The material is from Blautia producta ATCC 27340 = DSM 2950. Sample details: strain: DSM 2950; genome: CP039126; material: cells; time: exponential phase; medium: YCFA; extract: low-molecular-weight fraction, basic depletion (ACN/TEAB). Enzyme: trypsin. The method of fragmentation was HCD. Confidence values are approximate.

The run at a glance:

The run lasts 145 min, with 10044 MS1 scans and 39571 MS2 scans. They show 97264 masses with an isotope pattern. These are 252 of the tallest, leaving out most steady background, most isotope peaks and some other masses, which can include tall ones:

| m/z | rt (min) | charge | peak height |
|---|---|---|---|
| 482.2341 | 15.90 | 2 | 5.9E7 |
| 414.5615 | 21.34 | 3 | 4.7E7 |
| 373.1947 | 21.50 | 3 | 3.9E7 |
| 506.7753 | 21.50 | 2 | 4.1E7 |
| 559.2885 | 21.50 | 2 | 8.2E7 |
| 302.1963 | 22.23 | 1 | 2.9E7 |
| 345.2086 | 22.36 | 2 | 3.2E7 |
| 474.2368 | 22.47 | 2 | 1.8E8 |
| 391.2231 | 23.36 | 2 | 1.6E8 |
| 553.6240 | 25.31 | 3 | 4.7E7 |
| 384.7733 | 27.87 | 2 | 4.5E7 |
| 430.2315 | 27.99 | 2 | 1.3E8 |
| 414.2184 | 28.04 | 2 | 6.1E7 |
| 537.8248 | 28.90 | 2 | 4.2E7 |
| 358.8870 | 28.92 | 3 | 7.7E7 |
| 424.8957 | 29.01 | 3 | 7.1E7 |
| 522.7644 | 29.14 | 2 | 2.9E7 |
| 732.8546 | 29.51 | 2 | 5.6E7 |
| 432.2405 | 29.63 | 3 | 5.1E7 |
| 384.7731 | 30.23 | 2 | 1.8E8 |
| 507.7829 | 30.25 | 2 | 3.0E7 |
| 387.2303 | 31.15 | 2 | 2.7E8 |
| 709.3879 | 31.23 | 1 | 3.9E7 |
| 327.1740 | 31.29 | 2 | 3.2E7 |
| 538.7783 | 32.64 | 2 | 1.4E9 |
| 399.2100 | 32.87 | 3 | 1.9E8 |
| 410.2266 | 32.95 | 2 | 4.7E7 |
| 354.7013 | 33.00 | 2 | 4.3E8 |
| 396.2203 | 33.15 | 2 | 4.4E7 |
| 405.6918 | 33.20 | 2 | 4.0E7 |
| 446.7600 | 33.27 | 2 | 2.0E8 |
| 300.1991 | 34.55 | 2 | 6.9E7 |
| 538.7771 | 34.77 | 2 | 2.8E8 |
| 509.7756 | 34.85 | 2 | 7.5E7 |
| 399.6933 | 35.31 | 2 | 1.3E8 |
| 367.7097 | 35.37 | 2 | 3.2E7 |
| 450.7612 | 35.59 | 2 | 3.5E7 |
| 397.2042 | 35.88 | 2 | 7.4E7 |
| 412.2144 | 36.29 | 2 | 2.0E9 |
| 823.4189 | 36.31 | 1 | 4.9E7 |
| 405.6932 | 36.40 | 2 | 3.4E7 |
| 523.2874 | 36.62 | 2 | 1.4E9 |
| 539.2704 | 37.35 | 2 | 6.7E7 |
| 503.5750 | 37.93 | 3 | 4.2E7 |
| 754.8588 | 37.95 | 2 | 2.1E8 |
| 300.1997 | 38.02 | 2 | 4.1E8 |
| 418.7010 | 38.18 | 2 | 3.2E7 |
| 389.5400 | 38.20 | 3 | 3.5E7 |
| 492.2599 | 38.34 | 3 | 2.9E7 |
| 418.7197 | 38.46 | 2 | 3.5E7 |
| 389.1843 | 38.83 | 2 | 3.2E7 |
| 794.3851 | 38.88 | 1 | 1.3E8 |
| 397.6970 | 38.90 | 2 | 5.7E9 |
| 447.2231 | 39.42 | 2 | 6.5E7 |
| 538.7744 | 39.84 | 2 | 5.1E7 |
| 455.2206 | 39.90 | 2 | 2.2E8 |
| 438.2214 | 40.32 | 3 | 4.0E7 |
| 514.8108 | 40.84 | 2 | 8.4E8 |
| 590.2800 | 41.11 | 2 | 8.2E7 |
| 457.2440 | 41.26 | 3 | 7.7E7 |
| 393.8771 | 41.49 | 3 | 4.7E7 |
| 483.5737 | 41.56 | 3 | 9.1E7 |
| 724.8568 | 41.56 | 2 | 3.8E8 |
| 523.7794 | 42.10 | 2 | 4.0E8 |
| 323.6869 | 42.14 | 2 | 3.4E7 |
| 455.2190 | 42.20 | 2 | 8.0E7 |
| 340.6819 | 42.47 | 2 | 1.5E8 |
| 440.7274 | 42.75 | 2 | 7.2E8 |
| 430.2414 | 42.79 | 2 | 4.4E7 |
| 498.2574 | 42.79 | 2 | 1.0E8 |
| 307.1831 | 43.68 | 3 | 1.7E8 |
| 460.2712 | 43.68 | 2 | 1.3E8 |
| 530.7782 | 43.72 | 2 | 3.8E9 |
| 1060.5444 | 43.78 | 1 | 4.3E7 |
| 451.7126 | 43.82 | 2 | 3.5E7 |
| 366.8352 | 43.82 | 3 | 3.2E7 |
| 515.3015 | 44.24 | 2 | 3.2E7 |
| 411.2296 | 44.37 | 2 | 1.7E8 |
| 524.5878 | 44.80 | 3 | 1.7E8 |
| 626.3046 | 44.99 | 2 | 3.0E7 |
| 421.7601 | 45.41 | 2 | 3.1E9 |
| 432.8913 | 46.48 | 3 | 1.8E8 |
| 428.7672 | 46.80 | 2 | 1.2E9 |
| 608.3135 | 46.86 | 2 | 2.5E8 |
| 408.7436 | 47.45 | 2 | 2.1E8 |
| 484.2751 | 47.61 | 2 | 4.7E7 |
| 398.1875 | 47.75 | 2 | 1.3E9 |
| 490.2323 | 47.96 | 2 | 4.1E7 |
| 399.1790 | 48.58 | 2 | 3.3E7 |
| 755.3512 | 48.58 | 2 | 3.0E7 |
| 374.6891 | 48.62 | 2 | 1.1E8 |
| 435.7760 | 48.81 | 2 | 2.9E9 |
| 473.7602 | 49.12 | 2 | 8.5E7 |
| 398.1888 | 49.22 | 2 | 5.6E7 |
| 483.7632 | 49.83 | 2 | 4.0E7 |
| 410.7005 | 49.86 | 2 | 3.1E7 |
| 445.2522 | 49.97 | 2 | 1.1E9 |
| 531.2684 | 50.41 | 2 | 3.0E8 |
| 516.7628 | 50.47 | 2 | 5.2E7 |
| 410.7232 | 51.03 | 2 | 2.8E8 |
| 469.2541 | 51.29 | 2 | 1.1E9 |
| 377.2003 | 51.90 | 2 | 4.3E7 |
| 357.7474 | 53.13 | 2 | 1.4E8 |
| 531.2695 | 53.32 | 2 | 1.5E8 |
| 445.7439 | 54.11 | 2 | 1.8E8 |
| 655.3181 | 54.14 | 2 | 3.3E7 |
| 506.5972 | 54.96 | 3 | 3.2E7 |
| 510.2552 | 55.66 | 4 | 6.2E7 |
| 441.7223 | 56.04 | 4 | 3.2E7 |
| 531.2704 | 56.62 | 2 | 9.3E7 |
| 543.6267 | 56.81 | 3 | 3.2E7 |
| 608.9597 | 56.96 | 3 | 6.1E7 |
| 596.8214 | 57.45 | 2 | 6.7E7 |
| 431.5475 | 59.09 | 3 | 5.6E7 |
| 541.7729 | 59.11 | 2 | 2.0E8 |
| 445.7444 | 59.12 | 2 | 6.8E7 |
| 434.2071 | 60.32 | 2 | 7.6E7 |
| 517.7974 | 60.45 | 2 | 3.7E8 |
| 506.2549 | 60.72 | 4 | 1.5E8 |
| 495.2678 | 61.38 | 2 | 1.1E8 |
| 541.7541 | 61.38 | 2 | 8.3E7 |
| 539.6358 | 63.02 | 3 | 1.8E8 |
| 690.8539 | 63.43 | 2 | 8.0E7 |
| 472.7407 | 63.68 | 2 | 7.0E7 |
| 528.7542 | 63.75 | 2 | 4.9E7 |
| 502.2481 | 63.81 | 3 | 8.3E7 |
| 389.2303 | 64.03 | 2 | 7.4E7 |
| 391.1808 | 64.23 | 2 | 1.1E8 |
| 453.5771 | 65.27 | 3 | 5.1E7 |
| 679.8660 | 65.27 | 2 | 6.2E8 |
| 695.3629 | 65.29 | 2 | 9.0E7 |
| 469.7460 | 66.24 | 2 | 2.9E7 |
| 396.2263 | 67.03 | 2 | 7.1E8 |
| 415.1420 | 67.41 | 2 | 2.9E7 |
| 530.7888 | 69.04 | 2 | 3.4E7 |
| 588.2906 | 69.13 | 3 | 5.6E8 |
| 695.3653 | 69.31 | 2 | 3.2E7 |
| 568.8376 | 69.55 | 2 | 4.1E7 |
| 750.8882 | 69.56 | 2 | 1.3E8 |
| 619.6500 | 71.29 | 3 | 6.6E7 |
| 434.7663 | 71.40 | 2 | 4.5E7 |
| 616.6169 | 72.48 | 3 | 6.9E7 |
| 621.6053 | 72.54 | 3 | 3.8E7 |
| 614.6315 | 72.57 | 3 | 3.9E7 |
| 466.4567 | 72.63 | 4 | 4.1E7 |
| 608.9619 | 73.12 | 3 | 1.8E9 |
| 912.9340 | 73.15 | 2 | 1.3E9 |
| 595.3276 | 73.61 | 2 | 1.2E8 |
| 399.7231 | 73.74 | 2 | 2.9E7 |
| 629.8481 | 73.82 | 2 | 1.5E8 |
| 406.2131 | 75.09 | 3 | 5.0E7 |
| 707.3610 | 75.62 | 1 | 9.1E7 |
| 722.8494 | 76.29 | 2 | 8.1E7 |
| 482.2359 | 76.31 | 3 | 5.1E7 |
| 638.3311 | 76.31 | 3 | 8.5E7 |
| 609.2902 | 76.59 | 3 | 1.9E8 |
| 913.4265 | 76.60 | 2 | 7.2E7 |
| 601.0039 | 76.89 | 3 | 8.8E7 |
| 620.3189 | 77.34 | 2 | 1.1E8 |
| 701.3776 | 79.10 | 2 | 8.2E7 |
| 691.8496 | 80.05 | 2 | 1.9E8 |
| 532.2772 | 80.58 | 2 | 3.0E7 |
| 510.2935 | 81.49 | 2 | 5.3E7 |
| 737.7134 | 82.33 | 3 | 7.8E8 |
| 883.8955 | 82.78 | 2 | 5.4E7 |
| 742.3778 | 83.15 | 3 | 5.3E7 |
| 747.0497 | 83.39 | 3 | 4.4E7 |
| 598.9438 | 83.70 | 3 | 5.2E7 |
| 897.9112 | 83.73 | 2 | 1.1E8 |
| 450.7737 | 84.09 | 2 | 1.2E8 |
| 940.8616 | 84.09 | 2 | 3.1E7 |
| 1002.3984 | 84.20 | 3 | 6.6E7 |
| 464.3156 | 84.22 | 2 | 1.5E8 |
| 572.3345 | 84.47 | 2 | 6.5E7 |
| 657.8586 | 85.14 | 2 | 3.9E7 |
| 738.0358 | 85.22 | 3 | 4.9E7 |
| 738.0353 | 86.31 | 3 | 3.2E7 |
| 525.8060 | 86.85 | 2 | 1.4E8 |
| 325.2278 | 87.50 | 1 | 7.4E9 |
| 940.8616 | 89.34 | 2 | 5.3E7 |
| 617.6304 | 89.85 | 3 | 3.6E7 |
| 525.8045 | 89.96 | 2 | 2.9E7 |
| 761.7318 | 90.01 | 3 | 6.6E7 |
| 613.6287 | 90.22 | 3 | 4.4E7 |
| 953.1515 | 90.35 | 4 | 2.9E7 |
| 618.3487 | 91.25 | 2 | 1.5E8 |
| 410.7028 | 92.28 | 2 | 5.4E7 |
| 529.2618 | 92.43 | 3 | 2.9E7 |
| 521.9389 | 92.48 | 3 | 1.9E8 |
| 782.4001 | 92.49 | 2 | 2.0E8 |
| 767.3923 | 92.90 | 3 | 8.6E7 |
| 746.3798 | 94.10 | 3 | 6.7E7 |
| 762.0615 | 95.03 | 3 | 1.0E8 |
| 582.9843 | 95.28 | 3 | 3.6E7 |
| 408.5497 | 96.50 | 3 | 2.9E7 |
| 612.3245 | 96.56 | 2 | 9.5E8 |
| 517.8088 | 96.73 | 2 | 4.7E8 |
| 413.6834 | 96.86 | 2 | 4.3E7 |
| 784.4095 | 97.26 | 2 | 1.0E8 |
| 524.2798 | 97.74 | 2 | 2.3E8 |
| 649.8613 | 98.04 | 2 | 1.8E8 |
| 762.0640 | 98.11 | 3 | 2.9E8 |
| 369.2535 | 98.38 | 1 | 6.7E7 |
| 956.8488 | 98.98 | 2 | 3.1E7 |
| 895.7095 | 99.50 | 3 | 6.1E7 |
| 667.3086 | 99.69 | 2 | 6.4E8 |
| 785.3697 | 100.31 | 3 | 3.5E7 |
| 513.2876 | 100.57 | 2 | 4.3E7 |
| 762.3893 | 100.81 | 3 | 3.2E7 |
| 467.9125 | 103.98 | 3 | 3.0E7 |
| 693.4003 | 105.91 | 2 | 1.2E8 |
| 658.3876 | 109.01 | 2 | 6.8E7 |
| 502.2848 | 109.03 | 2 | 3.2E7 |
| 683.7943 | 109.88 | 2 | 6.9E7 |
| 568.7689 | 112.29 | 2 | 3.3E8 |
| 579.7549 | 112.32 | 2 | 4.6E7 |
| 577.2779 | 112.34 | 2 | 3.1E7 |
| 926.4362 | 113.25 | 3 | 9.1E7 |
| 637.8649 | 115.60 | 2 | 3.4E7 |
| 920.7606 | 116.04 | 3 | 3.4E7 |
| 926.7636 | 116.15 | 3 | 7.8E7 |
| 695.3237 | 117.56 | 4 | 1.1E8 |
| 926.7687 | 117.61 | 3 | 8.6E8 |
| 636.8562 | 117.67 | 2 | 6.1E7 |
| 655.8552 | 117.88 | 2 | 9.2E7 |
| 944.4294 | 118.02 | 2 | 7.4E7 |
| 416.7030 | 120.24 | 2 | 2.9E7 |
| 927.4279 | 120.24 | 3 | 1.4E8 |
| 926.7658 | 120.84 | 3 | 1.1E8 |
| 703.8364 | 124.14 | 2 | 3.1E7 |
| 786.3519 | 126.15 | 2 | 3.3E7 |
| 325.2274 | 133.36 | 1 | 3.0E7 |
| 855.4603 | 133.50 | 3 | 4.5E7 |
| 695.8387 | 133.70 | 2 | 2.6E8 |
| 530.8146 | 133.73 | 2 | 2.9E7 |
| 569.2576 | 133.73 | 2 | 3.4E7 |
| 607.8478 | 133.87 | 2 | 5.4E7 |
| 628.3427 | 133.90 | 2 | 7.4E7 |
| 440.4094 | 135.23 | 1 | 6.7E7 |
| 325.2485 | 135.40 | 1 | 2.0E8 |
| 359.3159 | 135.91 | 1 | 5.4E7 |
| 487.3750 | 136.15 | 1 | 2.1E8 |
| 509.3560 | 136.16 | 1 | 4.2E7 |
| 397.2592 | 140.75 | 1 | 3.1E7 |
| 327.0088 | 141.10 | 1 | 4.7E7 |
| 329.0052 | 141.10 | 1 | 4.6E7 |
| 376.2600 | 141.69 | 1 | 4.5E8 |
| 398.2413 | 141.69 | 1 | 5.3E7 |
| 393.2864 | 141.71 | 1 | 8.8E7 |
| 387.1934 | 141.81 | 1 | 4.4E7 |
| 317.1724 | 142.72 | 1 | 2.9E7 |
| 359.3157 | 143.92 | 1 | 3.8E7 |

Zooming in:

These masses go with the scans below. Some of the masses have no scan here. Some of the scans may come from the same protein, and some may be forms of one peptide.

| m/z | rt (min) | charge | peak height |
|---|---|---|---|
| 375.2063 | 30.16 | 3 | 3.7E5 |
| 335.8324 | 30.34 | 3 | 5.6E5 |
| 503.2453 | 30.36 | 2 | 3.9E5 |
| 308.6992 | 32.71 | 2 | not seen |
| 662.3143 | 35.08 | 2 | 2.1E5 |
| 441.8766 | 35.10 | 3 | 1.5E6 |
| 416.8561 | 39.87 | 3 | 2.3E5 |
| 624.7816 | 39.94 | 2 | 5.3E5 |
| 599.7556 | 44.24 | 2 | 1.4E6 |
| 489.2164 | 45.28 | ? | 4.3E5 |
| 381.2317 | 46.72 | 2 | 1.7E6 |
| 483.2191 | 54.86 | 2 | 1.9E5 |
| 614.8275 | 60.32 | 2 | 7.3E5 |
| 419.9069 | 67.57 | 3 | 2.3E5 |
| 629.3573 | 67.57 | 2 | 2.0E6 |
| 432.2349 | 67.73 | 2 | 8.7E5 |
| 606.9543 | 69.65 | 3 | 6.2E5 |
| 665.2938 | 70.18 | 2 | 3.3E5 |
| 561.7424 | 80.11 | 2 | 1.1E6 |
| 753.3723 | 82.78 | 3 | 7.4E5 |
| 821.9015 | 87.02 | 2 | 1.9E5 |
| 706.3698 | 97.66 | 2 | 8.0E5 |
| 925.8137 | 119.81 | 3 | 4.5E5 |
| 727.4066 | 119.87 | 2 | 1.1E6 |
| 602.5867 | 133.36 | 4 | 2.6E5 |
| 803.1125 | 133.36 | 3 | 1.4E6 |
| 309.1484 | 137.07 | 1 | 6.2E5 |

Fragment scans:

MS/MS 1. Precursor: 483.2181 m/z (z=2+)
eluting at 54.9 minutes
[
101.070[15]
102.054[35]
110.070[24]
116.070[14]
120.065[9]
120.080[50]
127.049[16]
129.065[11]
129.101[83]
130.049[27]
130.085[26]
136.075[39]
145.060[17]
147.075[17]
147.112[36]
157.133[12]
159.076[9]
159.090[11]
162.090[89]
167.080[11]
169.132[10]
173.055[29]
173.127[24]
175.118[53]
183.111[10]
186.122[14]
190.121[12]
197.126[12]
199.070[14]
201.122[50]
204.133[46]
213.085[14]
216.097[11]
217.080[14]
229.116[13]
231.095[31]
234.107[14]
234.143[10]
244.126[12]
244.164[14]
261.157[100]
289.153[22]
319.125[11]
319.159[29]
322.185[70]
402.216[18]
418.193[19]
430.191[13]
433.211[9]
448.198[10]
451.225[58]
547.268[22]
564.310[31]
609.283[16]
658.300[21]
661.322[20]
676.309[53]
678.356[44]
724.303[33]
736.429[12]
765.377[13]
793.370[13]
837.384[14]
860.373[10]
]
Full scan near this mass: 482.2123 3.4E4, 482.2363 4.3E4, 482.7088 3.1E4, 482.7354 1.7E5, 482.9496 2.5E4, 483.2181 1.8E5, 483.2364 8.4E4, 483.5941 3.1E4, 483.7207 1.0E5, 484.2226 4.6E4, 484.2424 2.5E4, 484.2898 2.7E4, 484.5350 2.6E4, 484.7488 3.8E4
Annotated peaks: 175.12 y1+, 322.19 y2+, 451.23 y3+, 564.31 y4+, 678.36 y5+, 793.37 y6+, 173.06 b2+, 433.21 y3-H2O+, 661.32 y5-NH3+, 145.06 a2+, 102.05 imm E, 120.08 imm F
Leading candidate: DGDNLEFR
Est. probability: 0.99

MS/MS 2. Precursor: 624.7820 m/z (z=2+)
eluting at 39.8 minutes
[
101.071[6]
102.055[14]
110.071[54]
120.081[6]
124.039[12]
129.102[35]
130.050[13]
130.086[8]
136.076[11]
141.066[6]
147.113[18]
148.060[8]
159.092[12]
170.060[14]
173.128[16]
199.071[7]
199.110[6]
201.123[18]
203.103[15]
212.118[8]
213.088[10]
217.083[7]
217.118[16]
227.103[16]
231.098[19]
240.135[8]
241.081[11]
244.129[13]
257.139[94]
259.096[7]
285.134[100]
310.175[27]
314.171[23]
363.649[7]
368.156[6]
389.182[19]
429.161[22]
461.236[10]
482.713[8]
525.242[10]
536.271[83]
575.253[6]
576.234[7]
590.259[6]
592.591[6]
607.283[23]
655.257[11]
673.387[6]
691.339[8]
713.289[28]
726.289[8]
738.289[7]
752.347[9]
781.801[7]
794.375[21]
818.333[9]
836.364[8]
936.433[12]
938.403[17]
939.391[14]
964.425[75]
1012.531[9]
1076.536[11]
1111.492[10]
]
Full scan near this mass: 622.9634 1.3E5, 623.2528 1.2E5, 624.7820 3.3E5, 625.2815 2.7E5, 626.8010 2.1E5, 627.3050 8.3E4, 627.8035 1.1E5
Annotated peaks: 147.11 y1+, 310.18 y2+, 536.27 y4+, 752.35 y6+, 964.43 y8+, 482.71 y8++, 1111.49 y9+, 285.13 b2+, 713.29 b6+, 939.39 b8+, 129.10 y1-H2O+, 130.09 y1-NH3+, 257.14 a2+, 199.07 internal DT-H2O, 199.11 internal PE-CO, 213.09 internal PD, 217.08 internal DT, 227.10 internal PE, 429.16 internal PDTD, 655.26 internal PDTDPE, 102.06 imm E, 110.07 imm H, 120.08 imm F, 136.08 imm Y
Leading candidate: HFPDTDPEYK
Est. probability: 0.99

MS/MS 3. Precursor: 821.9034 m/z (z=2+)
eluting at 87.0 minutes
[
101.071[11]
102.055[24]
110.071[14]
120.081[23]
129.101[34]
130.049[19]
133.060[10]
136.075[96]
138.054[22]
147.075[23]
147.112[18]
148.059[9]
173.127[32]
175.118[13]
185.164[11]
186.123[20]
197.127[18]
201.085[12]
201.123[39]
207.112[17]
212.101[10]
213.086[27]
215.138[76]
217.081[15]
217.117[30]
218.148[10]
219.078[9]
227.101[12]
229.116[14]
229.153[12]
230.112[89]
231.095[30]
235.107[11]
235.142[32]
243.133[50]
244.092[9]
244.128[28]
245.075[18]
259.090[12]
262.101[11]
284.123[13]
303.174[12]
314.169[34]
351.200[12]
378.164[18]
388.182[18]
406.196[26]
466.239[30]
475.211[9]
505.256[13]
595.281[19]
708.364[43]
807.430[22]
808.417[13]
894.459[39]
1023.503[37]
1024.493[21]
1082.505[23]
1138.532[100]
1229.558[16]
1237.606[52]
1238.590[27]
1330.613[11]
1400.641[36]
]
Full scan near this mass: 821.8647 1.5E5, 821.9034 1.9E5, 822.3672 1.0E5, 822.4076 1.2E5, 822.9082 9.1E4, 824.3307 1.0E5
Annotated peaks: 175.12 y1+, 303.17 y2+, 466.24 y3+, 595.28 y4+, 708.36 y5+, 807.43 y6+, 894.46 y7+, 1023.50 y8+, 1138.53 y9+, 1237.61 y10+, 243.13 b2+, 406.20 b3+, 388.18 b3-H2O+, 102.06 a1+, 215.14 a2+, 217.08 internal ES, 245.08 internal DE, 378.16 internal YVD, 101.07 imm Q, 136.08 imm Y
Leading candidate: EIYVDESVLEYQR
Est. probability: 0.99

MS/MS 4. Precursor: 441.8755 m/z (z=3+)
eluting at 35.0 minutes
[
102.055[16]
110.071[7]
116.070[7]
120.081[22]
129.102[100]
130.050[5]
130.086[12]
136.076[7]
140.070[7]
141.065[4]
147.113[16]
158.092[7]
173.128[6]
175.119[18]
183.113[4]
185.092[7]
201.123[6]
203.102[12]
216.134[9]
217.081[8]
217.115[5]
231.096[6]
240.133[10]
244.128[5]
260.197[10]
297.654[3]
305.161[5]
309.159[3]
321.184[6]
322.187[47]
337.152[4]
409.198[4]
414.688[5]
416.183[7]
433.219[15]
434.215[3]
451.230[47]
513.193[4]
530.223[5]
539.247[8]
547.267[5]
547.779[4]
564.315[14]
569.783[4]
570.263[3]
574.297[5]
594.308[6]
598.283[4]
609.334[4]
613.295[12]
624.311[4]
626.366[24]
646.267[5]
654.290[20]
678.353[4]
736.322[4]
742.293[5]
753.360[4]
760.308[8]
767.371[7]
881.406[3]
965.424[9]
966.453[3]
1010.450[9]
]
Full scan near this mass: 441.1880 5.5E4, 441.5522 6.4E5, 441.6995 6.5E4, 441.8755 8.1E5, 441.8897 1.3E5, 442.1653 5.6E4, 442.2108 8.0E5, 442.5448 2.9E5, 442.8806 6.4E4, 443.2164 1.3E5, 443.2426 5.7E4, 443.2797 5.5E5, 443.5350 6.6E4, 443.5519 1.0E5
Against scan 1, the neutral mass is about 358.18 Da heavier. Recurring here: scan 1's y1+, y2+, y3+, y4+ and y5+.
Annotated peaks: 175.12 y1+, 322.19 y2+, 451.23 y3+, 564.32 y4+, 678.35 y5+, 965.42 y8+, 547.27 y9++, 231.10 b2+, 646.27 b6+, 760.31 b7+, 158.09 y1-NH3+, 305.16 y2-NH3+, 433.22 y3-H2O+, 217.12 y3-H2O++, 742.29 b7-H2O+, 203.10 a2+, 102.06 imm E, 120.08 imm F
Leading candidate: TEKDGDNLEFR
Est. probability: 0.99

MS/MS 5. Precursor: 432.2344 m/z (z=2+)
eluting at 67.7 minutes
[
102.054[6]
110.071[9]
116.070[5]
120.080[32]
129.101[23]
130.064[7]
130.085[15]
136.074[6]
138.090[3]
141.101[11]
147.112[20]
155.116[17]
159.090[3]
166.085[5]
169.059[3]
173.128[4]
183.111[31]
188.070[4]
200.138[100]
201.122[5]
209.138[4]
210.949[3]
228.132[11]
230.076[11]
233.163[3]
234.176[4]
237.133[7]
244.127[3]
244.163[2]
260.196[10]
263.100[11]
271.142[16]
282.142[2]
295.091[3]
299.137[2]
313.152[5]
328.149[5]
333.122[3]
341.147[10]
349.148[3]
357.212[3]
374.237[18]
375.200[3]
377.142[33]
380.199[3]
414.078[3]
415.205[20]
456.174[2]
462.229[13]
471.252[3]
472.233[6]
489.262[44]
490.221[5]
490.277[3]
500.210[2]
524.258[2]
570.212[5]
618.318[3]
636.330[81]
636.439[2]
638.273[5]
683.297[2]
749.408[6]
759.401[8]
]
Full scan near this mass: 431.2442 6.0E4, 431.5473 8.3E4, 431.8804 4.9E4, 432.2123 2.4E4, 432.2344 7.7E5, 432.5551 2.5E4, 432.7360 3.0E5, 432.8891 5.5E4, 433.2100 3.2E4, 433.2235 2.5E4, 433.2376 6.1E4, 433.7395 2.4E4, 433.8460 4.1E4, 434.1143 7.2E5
Annotated peaks: 147.11 y1+, 260.20 y2+, 374.24 y3+, 489.26 y4+, 636.33 y5+, 749.41 y6+, 228.13 b2+, 375.20 b3+, 490.22 b4+, 129.10 y1-H2O+, 130.09 y1-NH3+, 357.21 y3-NH3+, 471.25 y4-H2O+, 472.23 y4-NH3+, 618.32 y5-H2O+, 200.14 a2+, 462.23 a4+, 230.08 internal DN, 263.10 internal FD, 377.14 internal FDN, 120.08 imm F
Leading candidate: NLFDNIK
Est. probability: 0.99

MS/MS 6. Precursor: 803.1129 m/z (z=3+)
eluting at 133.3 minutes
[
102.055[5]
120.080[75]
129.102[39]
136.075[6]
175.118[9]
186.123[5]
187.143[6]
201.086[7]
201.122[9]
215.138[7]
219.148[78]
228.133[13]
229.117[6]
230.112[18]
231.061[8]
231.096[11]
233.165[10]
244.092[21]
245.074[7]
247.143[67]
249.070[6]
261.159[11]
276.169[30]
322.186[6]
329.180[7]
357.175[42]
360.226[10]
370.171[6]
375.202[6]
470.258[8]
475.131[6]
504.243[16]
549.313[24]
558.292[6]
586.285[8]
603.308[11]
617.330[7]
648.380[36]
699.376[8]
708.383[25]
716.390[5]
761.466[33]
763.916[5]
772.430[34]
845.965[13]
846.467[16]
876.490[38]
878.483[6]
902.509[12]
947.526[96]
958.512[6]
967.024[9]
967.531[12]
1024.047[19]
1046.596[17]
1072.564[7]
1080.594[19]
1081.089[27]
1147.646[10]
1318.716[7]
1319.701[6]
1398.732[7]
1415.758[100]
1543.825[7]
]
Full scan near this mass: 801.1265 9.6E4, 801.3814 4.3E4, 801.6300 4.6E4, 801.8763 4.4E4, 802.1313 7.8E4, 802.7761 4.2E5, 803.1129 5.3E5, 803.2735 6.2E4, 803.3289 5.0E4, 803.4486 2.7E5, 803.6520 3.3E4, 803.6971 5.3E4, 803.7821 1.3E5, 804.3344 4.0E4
Annotated peaks: 175.12 y1+, 322.19 y2+, 549.31 y4+, 648.38 y5+, 761.47 y6+, 876.49 y7+, 947.53 y8+, 1046.60 y9+, 1147.65 y10+, 1318.72 y12+, 1415.76 y13+, 708.38 y13++, 772.43 y14++, 845.97 y15++, 902.51 y16++, 967.02 y17++, 1024.05 y18++, 1080.59 y19++, 247.14 b2+, 360.23 b3+, 603.31 b5+, 716.39 b6+, 1398.73 y13-NH3+, 763.92 y14-NH3++, 958.51 y17-NH3++, 586.29 b5-NH3+, 219.15 a2+, 201.12 internal TV, 228.13 internal LN, 229.12 internal DI, 233.17 internal FL-CO, 244.09 internal NE, 261.16 internal FL, 276.17 internal FK, 357.18 internal LNE, 370.17 internal PGNT, 375.20 internal FLN, 470.26 internal LNEI, 504.24 internal FLNE, 102.06 imm E, 120.08 imm F, 846.47 y15++ iso1, 967.53 y17++ iso1, 1081.09 y19++ iso1
Leading candidate: VFLNEIFKPGNTVADIVNIFR via the M+1 peak
Est. probability: 0.99

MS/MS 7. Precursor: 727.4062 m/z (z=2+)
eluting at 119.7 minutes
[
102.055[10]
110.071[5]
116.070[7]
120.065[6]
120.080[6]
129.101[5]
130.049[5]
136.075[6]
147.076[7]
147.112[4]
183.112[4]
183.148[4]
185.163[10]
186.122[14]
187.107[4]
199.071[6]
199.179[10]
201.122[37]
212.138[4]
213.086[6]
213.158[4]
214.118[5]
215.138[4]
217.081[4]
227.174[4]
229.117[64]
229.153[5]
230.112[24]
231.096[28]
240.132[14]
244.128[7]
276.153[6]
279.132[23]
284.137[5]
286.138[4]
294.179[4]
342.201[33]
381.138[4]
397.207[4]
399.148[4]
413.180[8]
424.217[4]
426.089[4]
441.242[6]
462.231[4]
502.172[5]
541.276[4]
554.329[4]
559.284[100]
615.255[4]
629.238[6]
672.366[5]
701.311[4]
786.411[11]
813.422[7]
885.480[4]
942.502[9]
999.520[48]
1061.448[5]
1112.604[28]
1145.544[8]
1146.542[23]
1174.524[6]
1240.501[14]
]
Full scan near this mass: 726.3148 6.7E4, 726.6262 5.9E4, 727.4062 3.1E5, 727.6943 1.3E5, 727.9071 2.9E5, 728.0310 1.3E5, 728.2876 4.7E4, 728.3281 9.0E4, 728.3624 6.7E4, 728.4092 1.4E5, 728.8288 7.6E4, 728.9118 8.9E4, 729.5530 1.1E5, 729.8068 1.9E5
Annotated peaks: 147.11 y1+, 276.15 y2+, 462.23 y3+, 559.28 y4+, 672.37 y5+, 786.41 y6+, 885.48 y7+, 942.50 y8+, 999.52 y9+, 1112.60 y10+, 229.12 b2+, 342.20 b3+, 129.10 y1-H2O+, 541.28 y4-H2O+, 201.12 a2+, 186.12 internal VN-CO, 199.18 internal LI-CO, 214.12 internal VN, 227.17 internal LI, 284.14 internal PW, 413.18 internal PWE, 102.06 imm E
Leading candidate: DLILGGVNIPWEK
Est. probability: 0.99

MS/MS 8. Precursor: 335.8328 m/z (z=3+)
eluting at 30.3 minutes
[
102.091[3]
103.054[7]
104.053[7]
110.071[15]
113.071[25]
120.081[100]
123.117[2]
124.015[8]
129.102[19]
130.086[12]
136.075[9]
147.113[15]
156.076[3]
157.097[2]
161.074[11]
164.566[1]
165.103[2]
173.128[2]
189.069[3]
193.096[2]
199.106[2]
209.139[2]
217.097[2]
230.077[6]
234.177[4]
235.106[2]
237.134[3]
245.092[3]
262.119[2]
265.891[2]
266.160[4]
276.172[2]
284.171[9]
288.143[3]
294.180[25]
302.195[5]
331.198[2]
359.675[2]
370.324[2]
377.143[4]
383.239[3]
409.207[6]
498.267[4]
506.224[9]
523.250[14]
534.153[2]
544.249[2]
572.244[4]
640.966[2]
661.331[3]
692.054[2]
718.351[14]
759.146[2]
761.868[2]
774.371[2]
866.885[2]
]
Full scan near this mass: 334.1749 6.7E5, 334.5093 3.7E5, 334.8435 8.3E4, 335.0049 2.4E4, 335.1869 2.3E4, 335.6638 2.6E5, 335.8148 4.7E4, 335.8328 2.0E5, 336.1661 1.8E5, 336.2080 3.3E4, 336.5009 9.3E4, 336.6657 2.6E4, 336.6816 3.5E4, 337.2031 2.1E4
Annotated peaks: 147.11 y1+, 284.17 y2+, 383.24 y3+, 498.27 y4+, 661.33 y5+, 718.35 y6+, 359.68 y6++, 157.10 b2+, 130.09 y1-NH3+, 266.16 y2-H2O+, 129.10 a2+, 104.05 imm M, 110.07 imm H, 136.08 imm Y
Leading candidate: VGMGYDVHK
Est. probability: 0.99

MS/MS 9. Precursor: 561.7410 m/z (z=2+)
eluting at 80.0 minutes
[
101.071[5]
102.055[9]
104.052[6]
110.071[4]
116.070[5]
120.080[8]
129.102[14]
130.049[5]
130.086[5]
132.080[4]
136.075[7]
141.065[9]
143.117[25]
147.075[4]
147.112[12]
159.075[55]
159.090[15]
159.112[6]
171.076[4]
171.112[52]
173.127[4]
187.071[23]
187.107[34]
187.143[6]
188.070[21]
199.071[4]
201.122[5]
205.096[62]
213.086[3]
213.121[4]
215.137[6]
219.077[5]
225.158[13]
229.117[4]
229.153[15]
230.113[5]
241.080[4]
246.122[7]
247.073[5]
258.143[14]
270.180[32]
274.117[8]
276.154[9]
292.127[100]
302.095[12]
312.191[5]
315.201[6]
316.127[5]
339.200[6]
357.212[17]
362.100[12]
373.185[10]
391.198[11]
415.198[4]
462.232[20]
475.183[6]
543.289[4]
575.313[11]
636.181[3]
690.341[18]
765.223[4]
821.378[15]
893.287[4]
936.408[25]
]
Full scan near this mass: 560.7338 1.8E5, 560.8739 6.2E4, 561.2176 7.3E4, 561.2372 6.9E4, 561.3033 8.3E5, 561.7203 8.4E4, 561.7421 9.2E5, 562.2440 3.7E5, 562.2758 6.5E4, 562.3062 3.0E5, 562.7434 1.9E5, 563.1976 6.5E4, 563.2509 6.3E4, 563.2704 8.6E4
Annotated peaks: 147.11 y1+, 276.15 y2+, 462.23 y3+, 575.31 y4+, 690.34 y5+, 821.38 y6+, 936.41 y7+, 187.07 b2+, 302.10 b3+, 129.10 y1-H2O+, 130.09 y1-NH3+, 258.14 y2-H2O+, 159.08 a2+, 362.10 internal DMD, 415.20 internal DIW, 475.18 internal DMDI, 102.06 imm E, 104.05 imm M, 159.09 imm W
Leading candidate: DADMDIWEK
Est. probability: 0.99

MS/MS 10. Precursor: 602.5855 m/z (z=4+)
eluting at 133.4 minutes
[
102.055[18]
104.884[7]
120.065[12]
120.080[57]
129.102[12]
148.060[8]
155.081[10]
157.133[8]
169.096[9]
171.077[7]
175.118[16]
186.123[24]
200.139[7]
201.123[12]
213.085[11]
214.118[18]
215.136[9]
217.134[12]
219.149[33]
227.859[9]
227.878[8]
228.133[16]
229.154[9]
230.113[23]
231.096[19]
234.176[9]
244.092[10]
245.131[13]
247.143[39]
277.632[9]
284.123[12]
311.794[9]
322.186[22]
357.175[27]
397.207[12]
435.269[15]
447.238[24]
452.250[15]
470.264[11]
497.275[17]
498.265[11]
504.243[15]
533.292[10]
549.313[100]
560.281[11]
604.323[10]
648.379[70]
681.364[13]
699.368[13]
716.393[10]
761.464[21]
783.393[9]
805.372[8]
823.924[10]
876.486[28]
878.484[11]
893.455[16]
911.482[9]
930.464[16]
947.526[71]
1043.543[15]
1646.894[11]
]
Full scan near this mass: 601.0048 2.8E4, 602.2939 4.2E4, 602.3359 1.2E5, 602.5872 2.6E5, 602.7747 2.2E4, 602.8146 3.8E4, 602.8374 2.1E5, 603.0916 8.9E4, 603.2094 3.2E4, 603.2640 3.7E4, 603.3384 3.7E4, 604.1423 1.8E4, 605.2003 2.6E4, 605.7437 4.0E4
Annotated peaks: 175.12 y1+, 322.19 y2+, 435.27 y3+, 549.31 y4+, 648.38 y5+, 761.46 y6+, 876.49 y7+, 947.53 y8+, 247.14 b2+, 716.39 b6+, 699.37 b6-NH3+, 219.15 a2+, 155.08 internal PG, 186.12 internal VN-CO, 200.14 internal LN-CO, 201.12 internal TV, 214.12 internal VN, 228.13 internal LN, 244.09 internal NE, 357.18 internal LNE, 504.24 internal FLNE, 102.06 imm E, 120.08 imm F
Leading candidate: VFLNEIFKPGNTVADIVNIFR via the M+1 peak
Est. probability: 0.90
Alternative assignments: VFLNEIFKPGN[+0.9840]TVADIVNIFR, probability 0.10
The 1 Da shift has two readings: isotope or deamidation.

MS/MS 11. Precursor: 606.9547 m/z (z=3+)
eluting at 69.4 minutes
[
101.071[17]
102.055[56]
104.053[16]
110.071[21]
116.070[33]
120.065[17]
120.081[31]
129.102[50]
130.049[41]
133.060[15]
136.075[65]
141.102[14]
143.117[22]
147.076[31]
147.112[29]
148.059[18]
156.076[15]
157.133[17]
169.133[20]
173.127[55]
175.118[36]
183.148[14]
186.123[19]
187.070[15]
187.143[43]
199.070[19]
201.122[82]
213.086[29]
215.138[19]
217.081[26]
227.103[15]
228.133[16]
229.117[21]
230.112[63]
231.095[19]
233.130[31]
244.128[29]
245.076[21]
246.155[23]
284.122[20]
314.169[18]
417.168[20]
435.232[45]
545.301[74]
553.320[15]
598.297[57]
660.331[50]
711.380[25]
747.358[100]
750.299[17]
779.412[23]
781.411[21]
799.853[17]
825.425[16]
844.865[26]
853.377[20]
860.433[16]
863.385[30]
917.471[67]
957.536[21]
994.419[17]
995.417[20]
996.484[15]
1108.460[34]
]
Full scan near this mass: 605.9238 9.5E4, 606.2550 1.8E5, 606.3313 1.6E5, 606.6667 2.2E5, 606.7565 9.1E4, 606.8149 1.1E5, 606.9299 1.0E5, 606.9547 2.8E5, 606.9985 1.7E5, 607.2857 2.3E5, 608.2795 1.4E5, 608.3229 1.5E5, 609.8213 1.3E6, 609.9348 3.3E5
Annotated peaks: 175.12 y1+, 435.23 y3+, 598.30 y4+, 711.38 y5+, 825.43 y6+, 853.38 y13++, 863.39 b7+, 994.42 b8+, 1108.46 b9+, 844.87 y13-NH3++, 143.12 a2+, 102.06 imm E, 104.05 imm M, 136.08 imm Y, 995.42 b8+ iso1
Leading candidate: IGYREEDMNLYYPR
Est. probability: 0.98

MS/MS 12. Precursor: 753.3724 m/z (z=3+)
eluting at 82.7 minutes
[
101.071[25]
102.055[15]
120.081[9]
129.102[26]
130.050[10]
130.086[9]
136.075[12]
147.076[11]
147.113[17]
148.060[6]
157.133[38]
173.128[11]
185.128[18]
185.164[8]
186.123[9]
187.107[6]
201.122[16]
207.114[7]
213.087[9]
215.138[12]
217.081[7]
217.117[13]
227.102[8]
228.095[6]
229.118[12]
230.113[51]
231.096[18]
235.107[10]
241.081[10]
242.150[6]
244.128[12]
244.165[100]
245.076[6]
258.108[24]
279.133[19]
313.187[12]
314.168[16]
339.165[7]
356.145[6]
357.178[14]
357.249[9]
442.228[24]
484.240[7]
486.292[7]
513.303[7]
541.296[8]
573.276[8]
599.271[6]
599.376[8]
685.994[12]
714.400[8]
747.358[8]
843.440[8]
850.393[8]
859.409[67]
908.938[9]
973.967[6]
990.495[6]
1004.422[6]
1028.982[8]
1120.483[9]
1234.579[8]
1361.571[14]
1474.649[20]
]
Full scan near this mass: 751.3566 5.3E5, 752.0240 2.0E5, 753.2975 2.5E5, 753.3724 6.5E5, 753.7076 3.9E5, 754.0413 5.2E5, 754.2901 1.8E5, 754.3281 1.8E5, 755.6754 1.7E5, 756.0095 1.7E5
Annotated peaks: 147.11 y1+, 244.17 y2+, 357.25 y3+, 486.29 y4+, 599.38 y5+, 714.40 y6+, 843.44 y7+, 1234.58 y10+, 859.41 y14++, 908.94 y15++, 185.13 b2+, 313.19 b3+, 442.23 b4+, 541.30 b5+, 129.10 y1-H2O+, 130.09 y1-NH3+, 1028.98 y17-NH3++, 157.13 a2+, 513.30 a5+, 201.12 internal EV-CO, 217.08 internal DE-CO, 227.10 internal PE, 229.12 internal EV, 230.11 internal QE-CO, 242.15 internal LQ, 244.13 internal KD, 245.08 internal DE, 258.11 internal QE, 339.17 internal QEV-H2O, 356.15 internal PEE, 357.18 internal QEV, 484.24 internal PEEK, 101.07 imm Q, 102.06 imm E, 120.08 imm F
Leading candidate: ALQEVPEEKDEFEDIEIPK
Est. probability: 0.99

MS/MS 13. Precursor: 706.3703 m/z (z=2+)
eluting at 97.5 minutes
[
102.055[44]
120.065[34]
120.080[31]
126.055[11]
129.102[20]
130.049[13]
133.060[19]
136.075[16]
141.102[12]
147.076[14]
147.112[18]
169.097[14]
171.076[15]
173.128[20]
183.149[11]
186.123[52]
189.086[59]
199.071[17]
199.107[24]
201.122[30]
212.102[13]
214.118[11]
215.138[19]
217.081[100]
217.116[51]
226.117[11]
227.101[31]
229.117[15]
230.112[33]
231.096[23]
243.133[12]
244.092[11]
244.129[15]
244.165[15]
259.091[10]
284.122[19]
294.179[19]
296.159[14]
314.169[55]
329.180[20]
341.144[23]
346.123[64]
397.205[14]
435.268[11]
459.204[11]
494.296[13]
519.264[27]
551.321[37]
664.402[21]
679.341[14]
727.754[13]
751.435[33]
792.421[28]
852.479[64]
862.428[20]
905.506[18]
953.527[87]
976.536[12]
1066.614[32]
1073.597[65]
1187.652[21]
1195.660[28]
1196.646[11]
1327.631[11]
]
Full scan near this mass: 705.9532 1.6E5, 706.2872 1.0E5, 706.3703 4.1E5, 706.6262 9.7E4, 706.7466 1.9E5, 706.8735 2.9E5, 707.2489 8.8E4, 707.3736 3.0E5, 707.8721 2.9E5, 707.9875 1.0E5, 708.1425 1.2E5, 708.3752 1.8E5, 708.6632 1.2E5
Annotated peaks: 147.11 y1+, 294.18 y2+, 494.30 y4+, 551.32 y5+, 664.40 y6+, 751.44 y7+, 852.48 y8+, 953.53 y9+, 1066.61 y10+, 1195.66 y11+, 217.08 b2+, 346.12 b3+, 459.20 b4+, 129.10 y1-H2O+, 199.07 b2-H2O+, 189.09 a2+, 102.06 imm E, 120.08 imm F
Leading candidate: SEELTTSLGSLFK
Est. probability: 0.99

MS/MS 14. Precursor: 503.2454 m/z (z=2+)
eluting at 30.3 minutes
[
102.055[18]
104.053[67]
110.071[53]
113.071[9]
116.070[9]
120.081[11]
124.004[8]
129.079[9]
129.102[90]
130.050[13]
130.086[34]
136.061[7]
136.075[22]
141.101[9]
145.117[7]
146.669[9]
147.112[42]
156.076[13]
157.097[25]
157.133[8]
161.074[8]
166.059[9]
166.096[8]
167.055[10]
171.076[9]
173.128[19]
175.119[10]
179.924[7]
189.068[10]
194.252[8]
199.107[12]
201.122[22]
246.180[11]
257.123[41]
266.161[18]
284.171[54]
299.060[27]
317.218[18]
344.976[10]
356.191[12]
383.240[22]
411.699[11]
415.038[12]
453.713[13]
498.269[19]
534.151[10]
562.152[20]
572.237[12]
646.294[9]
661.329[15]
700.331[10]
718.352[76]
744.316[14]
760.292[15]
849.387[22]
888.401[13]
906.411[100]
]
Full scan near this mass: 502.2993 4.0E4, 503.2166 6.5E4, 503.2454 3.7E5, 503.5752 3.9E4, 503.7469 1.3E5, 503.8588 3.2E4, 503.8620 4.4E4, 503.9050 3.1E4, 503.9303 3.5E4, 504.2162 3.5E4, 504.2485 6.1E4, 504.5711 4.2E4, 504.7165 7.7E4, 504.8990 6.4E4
Same neutral mass as scan 8, at another charge and at about the same time. Shared peaks include that scan's b2+, y1+, y2+, y3+, y4+, y5+ and y6+.
Annotated peaks: 147.11 y1+, 284.17 y2+, 383.24 y3+, 498.27 y4+, 661.33 y5+, 718.35 y6+, 849.39 y7+, 906.41 y8+, 453.71 y8++, 157.10 b2+, 130.09 y1-NH3+, 266.16 y2-H2O+, 888.40 y8-H2O+, 129.10 a2+, 161.07 internal GM-CO, 189.07 internal GM, 104.05 imm M, 110.07 imm H, 136.08 imm Y
Leading candidate: VGMGYDVHK
Est. probability: 0.99

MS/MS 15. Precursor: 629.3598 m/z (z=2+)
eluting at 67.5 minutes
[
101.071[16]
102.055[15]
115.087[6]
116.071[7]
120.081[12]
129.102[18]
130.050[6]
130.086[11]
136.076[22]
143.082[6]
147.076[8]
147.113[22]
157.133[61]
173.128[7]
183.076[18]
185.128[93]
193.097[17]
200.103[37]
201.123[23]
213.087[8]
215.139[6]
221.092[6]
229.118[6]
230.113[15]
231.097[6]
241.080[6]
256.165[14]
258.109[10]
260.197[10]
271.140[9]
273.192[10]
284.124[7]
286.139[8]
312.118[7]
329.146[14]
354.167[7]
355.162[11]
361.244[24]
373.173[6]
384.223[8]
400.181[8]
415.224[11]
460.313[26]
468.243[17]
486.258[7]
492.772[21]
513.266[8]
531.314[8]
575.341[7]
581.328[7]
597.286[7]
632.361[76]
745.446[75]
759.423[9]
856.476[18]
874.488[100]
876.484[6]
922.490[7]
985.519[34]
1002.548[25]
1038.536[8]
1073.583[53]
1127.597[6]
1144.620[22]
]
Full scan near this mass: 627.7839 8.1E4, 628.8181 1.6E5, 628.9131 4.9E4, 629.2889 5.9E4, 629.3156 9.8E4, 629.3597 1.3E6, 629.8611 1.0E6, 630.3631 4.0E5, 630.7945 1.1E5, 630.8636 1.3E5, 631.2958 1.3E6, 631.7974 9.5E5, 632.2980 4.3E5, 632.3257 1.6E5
Annotated peaks: 147.11 y1+, 260.20 y2+, 361.24 y3+, 460.31 y4+, 575.34 y5+, 632.36 y6+, 745.45 y7+, 874.49 y8+, 1002.55 y9+, 1073.58 y10+, 1144.62 y11+, 185.13 b2+, 256.17 b3+, 384.22 b4+, 513.27 b5+, 129.10 y1-H2O+, 130.09 y1-NH3+, 856.48 y8-H2O+, 985.52 y9-NH3+, 492.77 y9-H2O++, 1127.60 y11-NH3+, 157.13 a2+, 115.09 internal AA-CO, 143.08 internal AA, 173.13 internal VT-CO, 200.10 internal AQ, 201.12 internal VT, 215.14 internal TI, 230.11 internal QE-CO, 258.11 internal QE, 271.14 internal AAQ, 286.14 internal LGD, 329.15 internal AQE, 373.17 internal GDVT, 400.18 internal AAQE, 101.07 imm Q, 102.06 imm E
Leading candidate: LAAQELGDVTIK
Est. probability: 0.90

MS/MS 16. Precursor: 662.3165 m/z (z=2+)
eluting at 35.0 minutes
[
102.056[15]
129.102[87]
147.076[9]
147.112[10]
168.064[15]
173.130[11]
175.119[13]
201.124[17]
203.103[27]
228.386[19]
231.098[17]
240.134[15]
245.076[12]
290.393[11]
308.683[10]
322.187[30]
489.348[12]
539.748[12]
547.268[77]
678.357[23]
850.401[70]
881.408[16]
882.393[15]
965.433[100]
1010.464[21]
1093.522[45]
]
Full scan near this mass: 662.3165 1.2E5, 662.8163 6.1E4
The same neutral mass as scan 4, at another charge and at about the same time. Recurring here: scan 4's b2+, y1+, y2+, y5+, y8+ and y9++.
Annotated peaks: 175.12 y1+, 322.19 y2+, 678.36 y5+, 850.40 y7+, 965.43 y8+, 1093.52 y9+, 547.27 y9++, 231.10 b2+, 203.10 a2+, 102.06 imm E
Leading candidate: TEKDGDNLEFR
Est. probability: 0.90

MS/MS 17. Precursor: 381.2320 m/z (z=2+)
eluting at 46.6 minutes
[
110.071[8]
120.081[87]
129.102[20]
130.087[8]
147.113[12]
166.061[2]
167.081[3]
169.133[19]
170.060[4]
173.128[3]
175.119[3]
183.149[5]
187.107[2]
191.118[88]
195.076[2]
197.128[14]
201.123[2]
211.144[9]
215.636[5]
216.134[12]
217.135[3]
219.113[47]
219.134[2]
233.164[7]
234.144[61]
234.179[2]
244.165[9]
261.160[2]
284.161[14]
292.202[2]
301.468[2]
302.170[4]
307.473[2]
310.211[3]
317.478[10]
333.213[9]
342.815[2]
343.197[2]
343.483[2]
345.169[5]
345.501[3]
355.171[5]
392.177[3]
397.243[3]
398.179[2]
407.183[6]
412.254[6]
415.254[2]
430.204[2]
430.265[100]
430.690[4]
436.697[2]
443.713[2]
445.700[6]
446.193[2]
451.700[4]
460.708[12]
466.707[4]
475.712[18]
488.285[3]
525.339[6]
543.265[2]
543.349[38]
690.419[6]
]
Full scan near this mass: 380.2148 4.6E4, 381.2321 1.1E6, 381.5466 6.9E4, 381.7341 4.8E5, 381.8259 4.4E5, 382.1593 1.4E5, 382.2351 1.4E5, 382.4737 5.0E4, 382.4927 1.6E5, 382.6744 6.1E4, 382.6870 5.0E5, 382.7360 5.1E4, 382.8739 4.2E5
Annotated peaks: 147.11 y1+, 234.14 y2+, 333.21 y3+, 430.27 y4+, 215.64 y4++, 543.35 y5+, 690.42 y6+, 219.11 b2+, 129.10 y1-H2O+, 130.09 y1-NH3+, 216.13 y2-H2O+, 412.25 y4-H2O+, 525.34 y5-H2O+, 191.12 a2+, 169.13 internal PV-CO, 183.15 internal IP-CO, 187.11 internal VS, 197.13 internal PV, 211.14 internal IP, 233.16 internal FI-CO, 261.16 internal FI, 284.16 internal PVS, 310.21 internal IPV, 397.24 internal IPVS, 120.08 imm F
Leading candidate: AFIPVSK
Est. probability: 0.99

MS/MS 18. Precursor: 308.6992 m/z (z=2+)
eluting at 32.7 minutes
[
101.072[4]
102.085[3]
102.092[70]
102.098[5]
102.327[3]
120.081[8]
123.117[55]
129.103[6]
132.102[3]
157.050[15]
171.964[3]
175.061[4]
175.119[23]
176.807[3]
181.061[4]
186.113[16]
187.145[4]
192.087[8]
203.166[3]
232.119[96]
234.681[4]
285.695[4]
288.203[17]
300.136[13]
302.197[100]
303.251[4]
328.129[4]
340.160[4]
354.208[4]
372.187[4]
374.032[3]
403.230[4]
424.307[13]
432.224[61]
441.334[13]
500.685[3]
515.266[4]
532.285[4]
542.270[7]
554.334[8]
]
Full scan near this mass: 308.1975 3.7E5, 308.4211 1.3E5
Annotated peaks: none
Leading candidate: unknown

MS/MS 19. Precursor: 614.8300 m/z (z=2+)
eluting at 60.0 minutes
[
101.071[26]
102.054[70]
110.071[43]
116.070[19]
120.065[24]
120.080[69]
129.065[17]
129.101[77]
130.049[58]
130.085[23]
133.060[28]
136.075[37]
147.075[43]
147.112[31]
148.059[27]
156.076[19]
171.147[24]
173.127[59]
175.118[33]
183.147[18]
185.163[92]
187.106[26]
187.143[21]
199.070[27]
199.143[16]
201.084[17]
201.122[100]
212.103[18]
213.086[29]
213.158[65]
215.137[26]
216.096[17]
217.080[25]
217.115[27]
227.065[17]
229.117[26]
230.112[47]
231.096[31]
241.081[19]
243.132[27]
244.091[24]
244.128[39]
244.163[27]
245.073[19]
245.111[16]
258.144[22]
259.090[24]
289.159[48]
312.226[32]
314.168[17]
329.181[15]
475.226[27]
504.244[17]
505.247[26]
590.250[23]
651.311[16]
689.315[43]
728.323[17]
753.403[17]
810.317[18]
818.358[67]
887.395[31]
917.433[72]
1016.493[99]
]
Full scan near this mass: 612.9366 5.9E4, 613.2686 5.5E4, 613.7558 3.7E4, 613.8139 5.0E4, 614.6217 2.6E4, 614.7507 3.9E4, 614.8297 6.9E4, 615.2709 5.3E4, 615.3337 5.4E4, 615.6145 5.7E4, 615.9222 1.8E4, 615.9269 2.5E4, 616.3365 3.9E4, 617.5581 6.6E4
Annotated peaks: 175.12 y1+, 289.16 y2+, 475.23 y4+, 590.25 y5+, 689.32 y6+, 818.36 y7+, 917.43 y8+, 1016.49 y9+, 213.16 b2+, 312.23 b3+, 185.16 a2+, 102.05 imm E
Leading candidate: IVVVEVDADNR
Est. probability: 0.99

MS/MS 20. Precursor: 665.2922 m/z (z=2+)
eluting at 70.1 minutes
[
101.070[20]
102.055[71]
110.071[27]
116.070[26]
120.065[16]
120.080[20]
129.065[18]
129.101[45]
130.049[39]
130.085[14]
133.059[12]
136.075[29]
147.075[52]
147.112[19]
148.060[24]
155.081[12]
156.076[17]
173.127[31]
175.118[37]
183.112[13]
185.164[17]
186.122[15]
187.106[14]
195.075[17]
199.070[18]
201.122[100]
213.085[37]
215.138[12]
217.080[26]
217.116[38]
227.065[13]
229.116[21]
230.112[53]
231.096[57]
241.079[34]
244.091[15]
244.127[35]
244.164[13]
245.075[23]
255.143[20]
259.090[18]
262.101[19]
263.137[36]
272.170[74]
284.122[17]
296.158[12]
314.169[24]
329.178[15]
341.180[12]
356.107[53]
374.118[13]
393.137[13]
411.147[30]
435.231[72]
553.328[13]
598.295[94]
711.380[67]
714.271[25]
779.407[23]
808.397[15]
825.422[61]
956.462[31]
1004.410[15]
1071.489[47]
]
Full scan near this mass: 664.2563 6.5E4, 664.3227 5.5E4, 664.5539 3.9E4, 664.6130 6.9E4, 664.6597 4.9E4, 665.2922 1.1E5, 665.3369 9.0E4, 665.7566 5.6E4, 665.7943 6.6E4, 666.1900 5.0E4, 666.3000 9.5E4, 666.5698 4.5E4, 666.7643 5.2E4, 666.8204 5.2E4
Relative to scan 11, the neutral mass is about 489.27 Da lighter. Shared peaks include that scan's y1+, y3+, y4+, y5+ and y6+. Moved by the same mass: that scan's b7+ to 374.12 (b3+ here).
Annotated peaks: 175.12 y1+, 272.17 y2+, 435.23 y3+, 598.30 y4+, 711.38 y5+, 825.42 y6+, 956.46 y7+, 1071.49 y8+, 259.09 b2+, 374.12 b3+, 255.14 y2-NH3+, 808.40 y6-NH3+, 241.08 b2-H2O+, 356.11 b3-H2O+, 714.27 b6-H2O+, 102.06 a1+, 231.10 a2+, 217.08 internal ED-CO, 227.07 internal ED-H2O, 245.08 internal ED, 136.08 imm Y
Leading candidate: EEDMNLYYPR
Est. probability: 0.99

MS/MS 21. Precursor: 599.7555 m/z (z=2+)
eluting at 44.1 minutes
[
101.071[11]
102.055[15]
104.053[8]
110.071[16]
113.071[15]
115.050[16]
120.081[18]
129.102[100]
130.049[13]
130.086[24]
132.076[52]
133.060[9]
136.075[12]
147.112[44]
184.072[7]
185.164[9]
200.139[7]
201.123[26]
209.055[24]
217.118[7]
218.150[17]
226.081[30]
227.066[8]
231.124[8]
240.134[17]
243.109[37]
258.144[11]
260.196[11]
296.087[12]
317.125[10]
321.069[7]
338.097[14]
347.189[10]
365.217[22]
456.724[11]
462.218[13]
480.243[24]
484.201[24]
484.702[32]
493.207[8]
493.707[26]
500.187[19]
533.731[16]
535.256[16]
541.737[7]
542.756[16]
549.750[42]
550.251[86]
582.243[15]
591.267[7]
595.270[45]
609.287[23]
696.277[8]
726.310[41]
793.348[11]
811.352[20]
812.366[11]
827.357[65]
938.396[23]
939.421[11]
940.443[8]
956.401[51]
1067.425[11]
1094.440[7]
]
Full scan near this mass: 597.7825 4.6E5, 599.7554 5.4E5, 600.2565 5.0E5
Annotated peaks: 147.11 y1+, 218.15 y2+, 365.22 y3+, 480.24 y4+, 595.27 y5+, 726.31 y6+, 827.36 y7+, 956.40 y8+, 243.11 b2+, 129.10 y1-H2O+, 130.09 y1-NH3+, 200.14 y2-H2O+, 201.12 y2-NH3+, 938.40 y8-H2O+, 1067.43 y9-NH3+, 533.73 y9-H2O++, 226.08 b2-NH3+, 101.07 imm Q, 102.06 imm E, 104.05 imm M, 120.08 imm F
Leading candidate: NQETMDDFAK
Est. probability: 0.99

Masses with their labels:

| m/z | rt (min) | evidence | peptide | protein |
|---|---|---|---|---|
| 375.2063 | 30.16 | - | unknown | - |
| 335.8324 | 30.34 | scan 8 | VGMGYDVHK | ispF |
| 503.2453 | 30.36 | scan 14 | VGMGYDVHK | ispF |
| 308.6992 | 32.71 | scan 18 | unknown | - |
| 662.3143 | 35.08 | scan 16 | TEKDGDNLEFR | Rhomboid family intramembrane serine protease (A0ABX6JDQ4) |
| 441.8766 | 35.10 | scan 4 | TEKDGDNLEFR | Rhomboid family intramembrane serine protease (A0ABX6JDQ4) |
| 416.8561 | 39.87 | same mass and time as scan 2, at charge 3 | HFPDTDPEYK | ispF |
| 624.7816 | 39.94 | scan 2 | HFPDTDPEYK | ispF |
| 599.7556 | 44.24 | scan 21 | NQETMDDFAK | S1 RNA-binding domain-containing protein (A0ABX6J8S1) |
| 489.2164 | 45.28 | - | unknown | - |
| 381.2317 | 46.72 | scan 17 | AFIPVSK | S1 RNA-binding domain-containing protein (A0ABX6J8S1) |
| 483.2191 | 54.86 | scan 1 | DGDNLEFR | Rhomboid family intramembrane serine protease (A0ABX6JDQ4) |
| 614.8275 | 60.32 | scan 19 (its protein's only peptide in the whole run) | IVVVEVDADNR | S-layer protein SbsC C-terminal domain-containing protein (A0ABX6JJE8) (rests on one peptide) |
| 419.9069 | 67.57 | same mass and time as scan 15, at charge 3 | LAAQELGDVTIK | Uncharacterized protein (A0ABX6J3R1) |
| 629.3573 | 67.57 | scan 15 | LAAQELGDVTIK | Uncharacterized protein (A0ABX6J3R1) |
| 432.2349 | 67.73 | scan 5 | NLFDNIK | Uncharacterized protein (A0ABX6J3R1) |
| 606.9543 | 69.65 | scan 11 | IGYREEDMNLYYPR | Uncharacterized protein (A0ABX6J3R1) |
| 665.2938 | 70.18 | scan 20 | EEDMNLYYPR | Uncharacterized protein (A0ABX6J3R1) |
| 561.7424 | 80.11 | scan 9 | DADMDIWEK | S1 RNA-binding domain-containing protein (A0ABX6J8S1) |
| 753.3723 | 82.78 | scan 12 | ALQEVPEEKDEFEDIEIPK | S1 RNA-binding domain-containing protein (A0ABX6J8S1) |
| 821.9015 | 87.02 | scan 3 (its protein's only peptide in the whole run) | EIYVDESVLEYQR | Galactokinase (A0ABX6J8B8) (rests on one peptide) |
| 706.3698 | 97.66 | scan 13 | SEELTTSLGSLFK | S1 RNA-binding domain-containing protein (A0ABX6J8S1) |
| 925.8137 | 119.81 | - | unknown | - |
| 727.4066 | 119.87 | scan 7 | DLILGGVNIPWEK | ispF |
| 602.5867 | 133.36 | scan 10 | VFLNEIFKPGNTVADIVNIFR via the M+1 peak | Uncharacterized protein (A0ABX6J3R1) |
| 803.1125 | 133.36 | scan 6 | VFLNEIFKPGNTVADIVNIFR via the M+1 peak | Uncharacterized protein (A0ABX6J3R1) |
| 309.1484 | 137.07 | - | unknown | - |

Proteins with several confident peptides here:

- Scans 1, 4 and 16: 2 peptides of Rhomboid family intramembrane serine protease (GXM18_23925, A0ABX6JDQ4). These scans cover residues 248-258 of its 281 residues.
- Scans 2, 7, 8 and 14: 3 peptides of 2-C-methyl-D-erythritol 2,4-cyclodiphosphate synthase (ispF, A0ABX6JHF5). These scans cover residues 4-12, 18-30 and 61-70 of its 178 residues.
- Scans 5, 6, 10, 11, 15 and 20: 5 peptides of Uncharacterized protein (GXM18_03935, A0ABX6J3R1). These scans cover residues 6-12, 18-31, 55-66 and 98-118 of its 174 residues.
- Scans 9, 12, 13, 17 and 21: 5 peptides of S1 RNA-binding domain-containing protein (GXM18_13960, A0ABX6J8S1). These scans cover residues 7-16, 27-35, 67-73 and 198-229 of its 234 residues.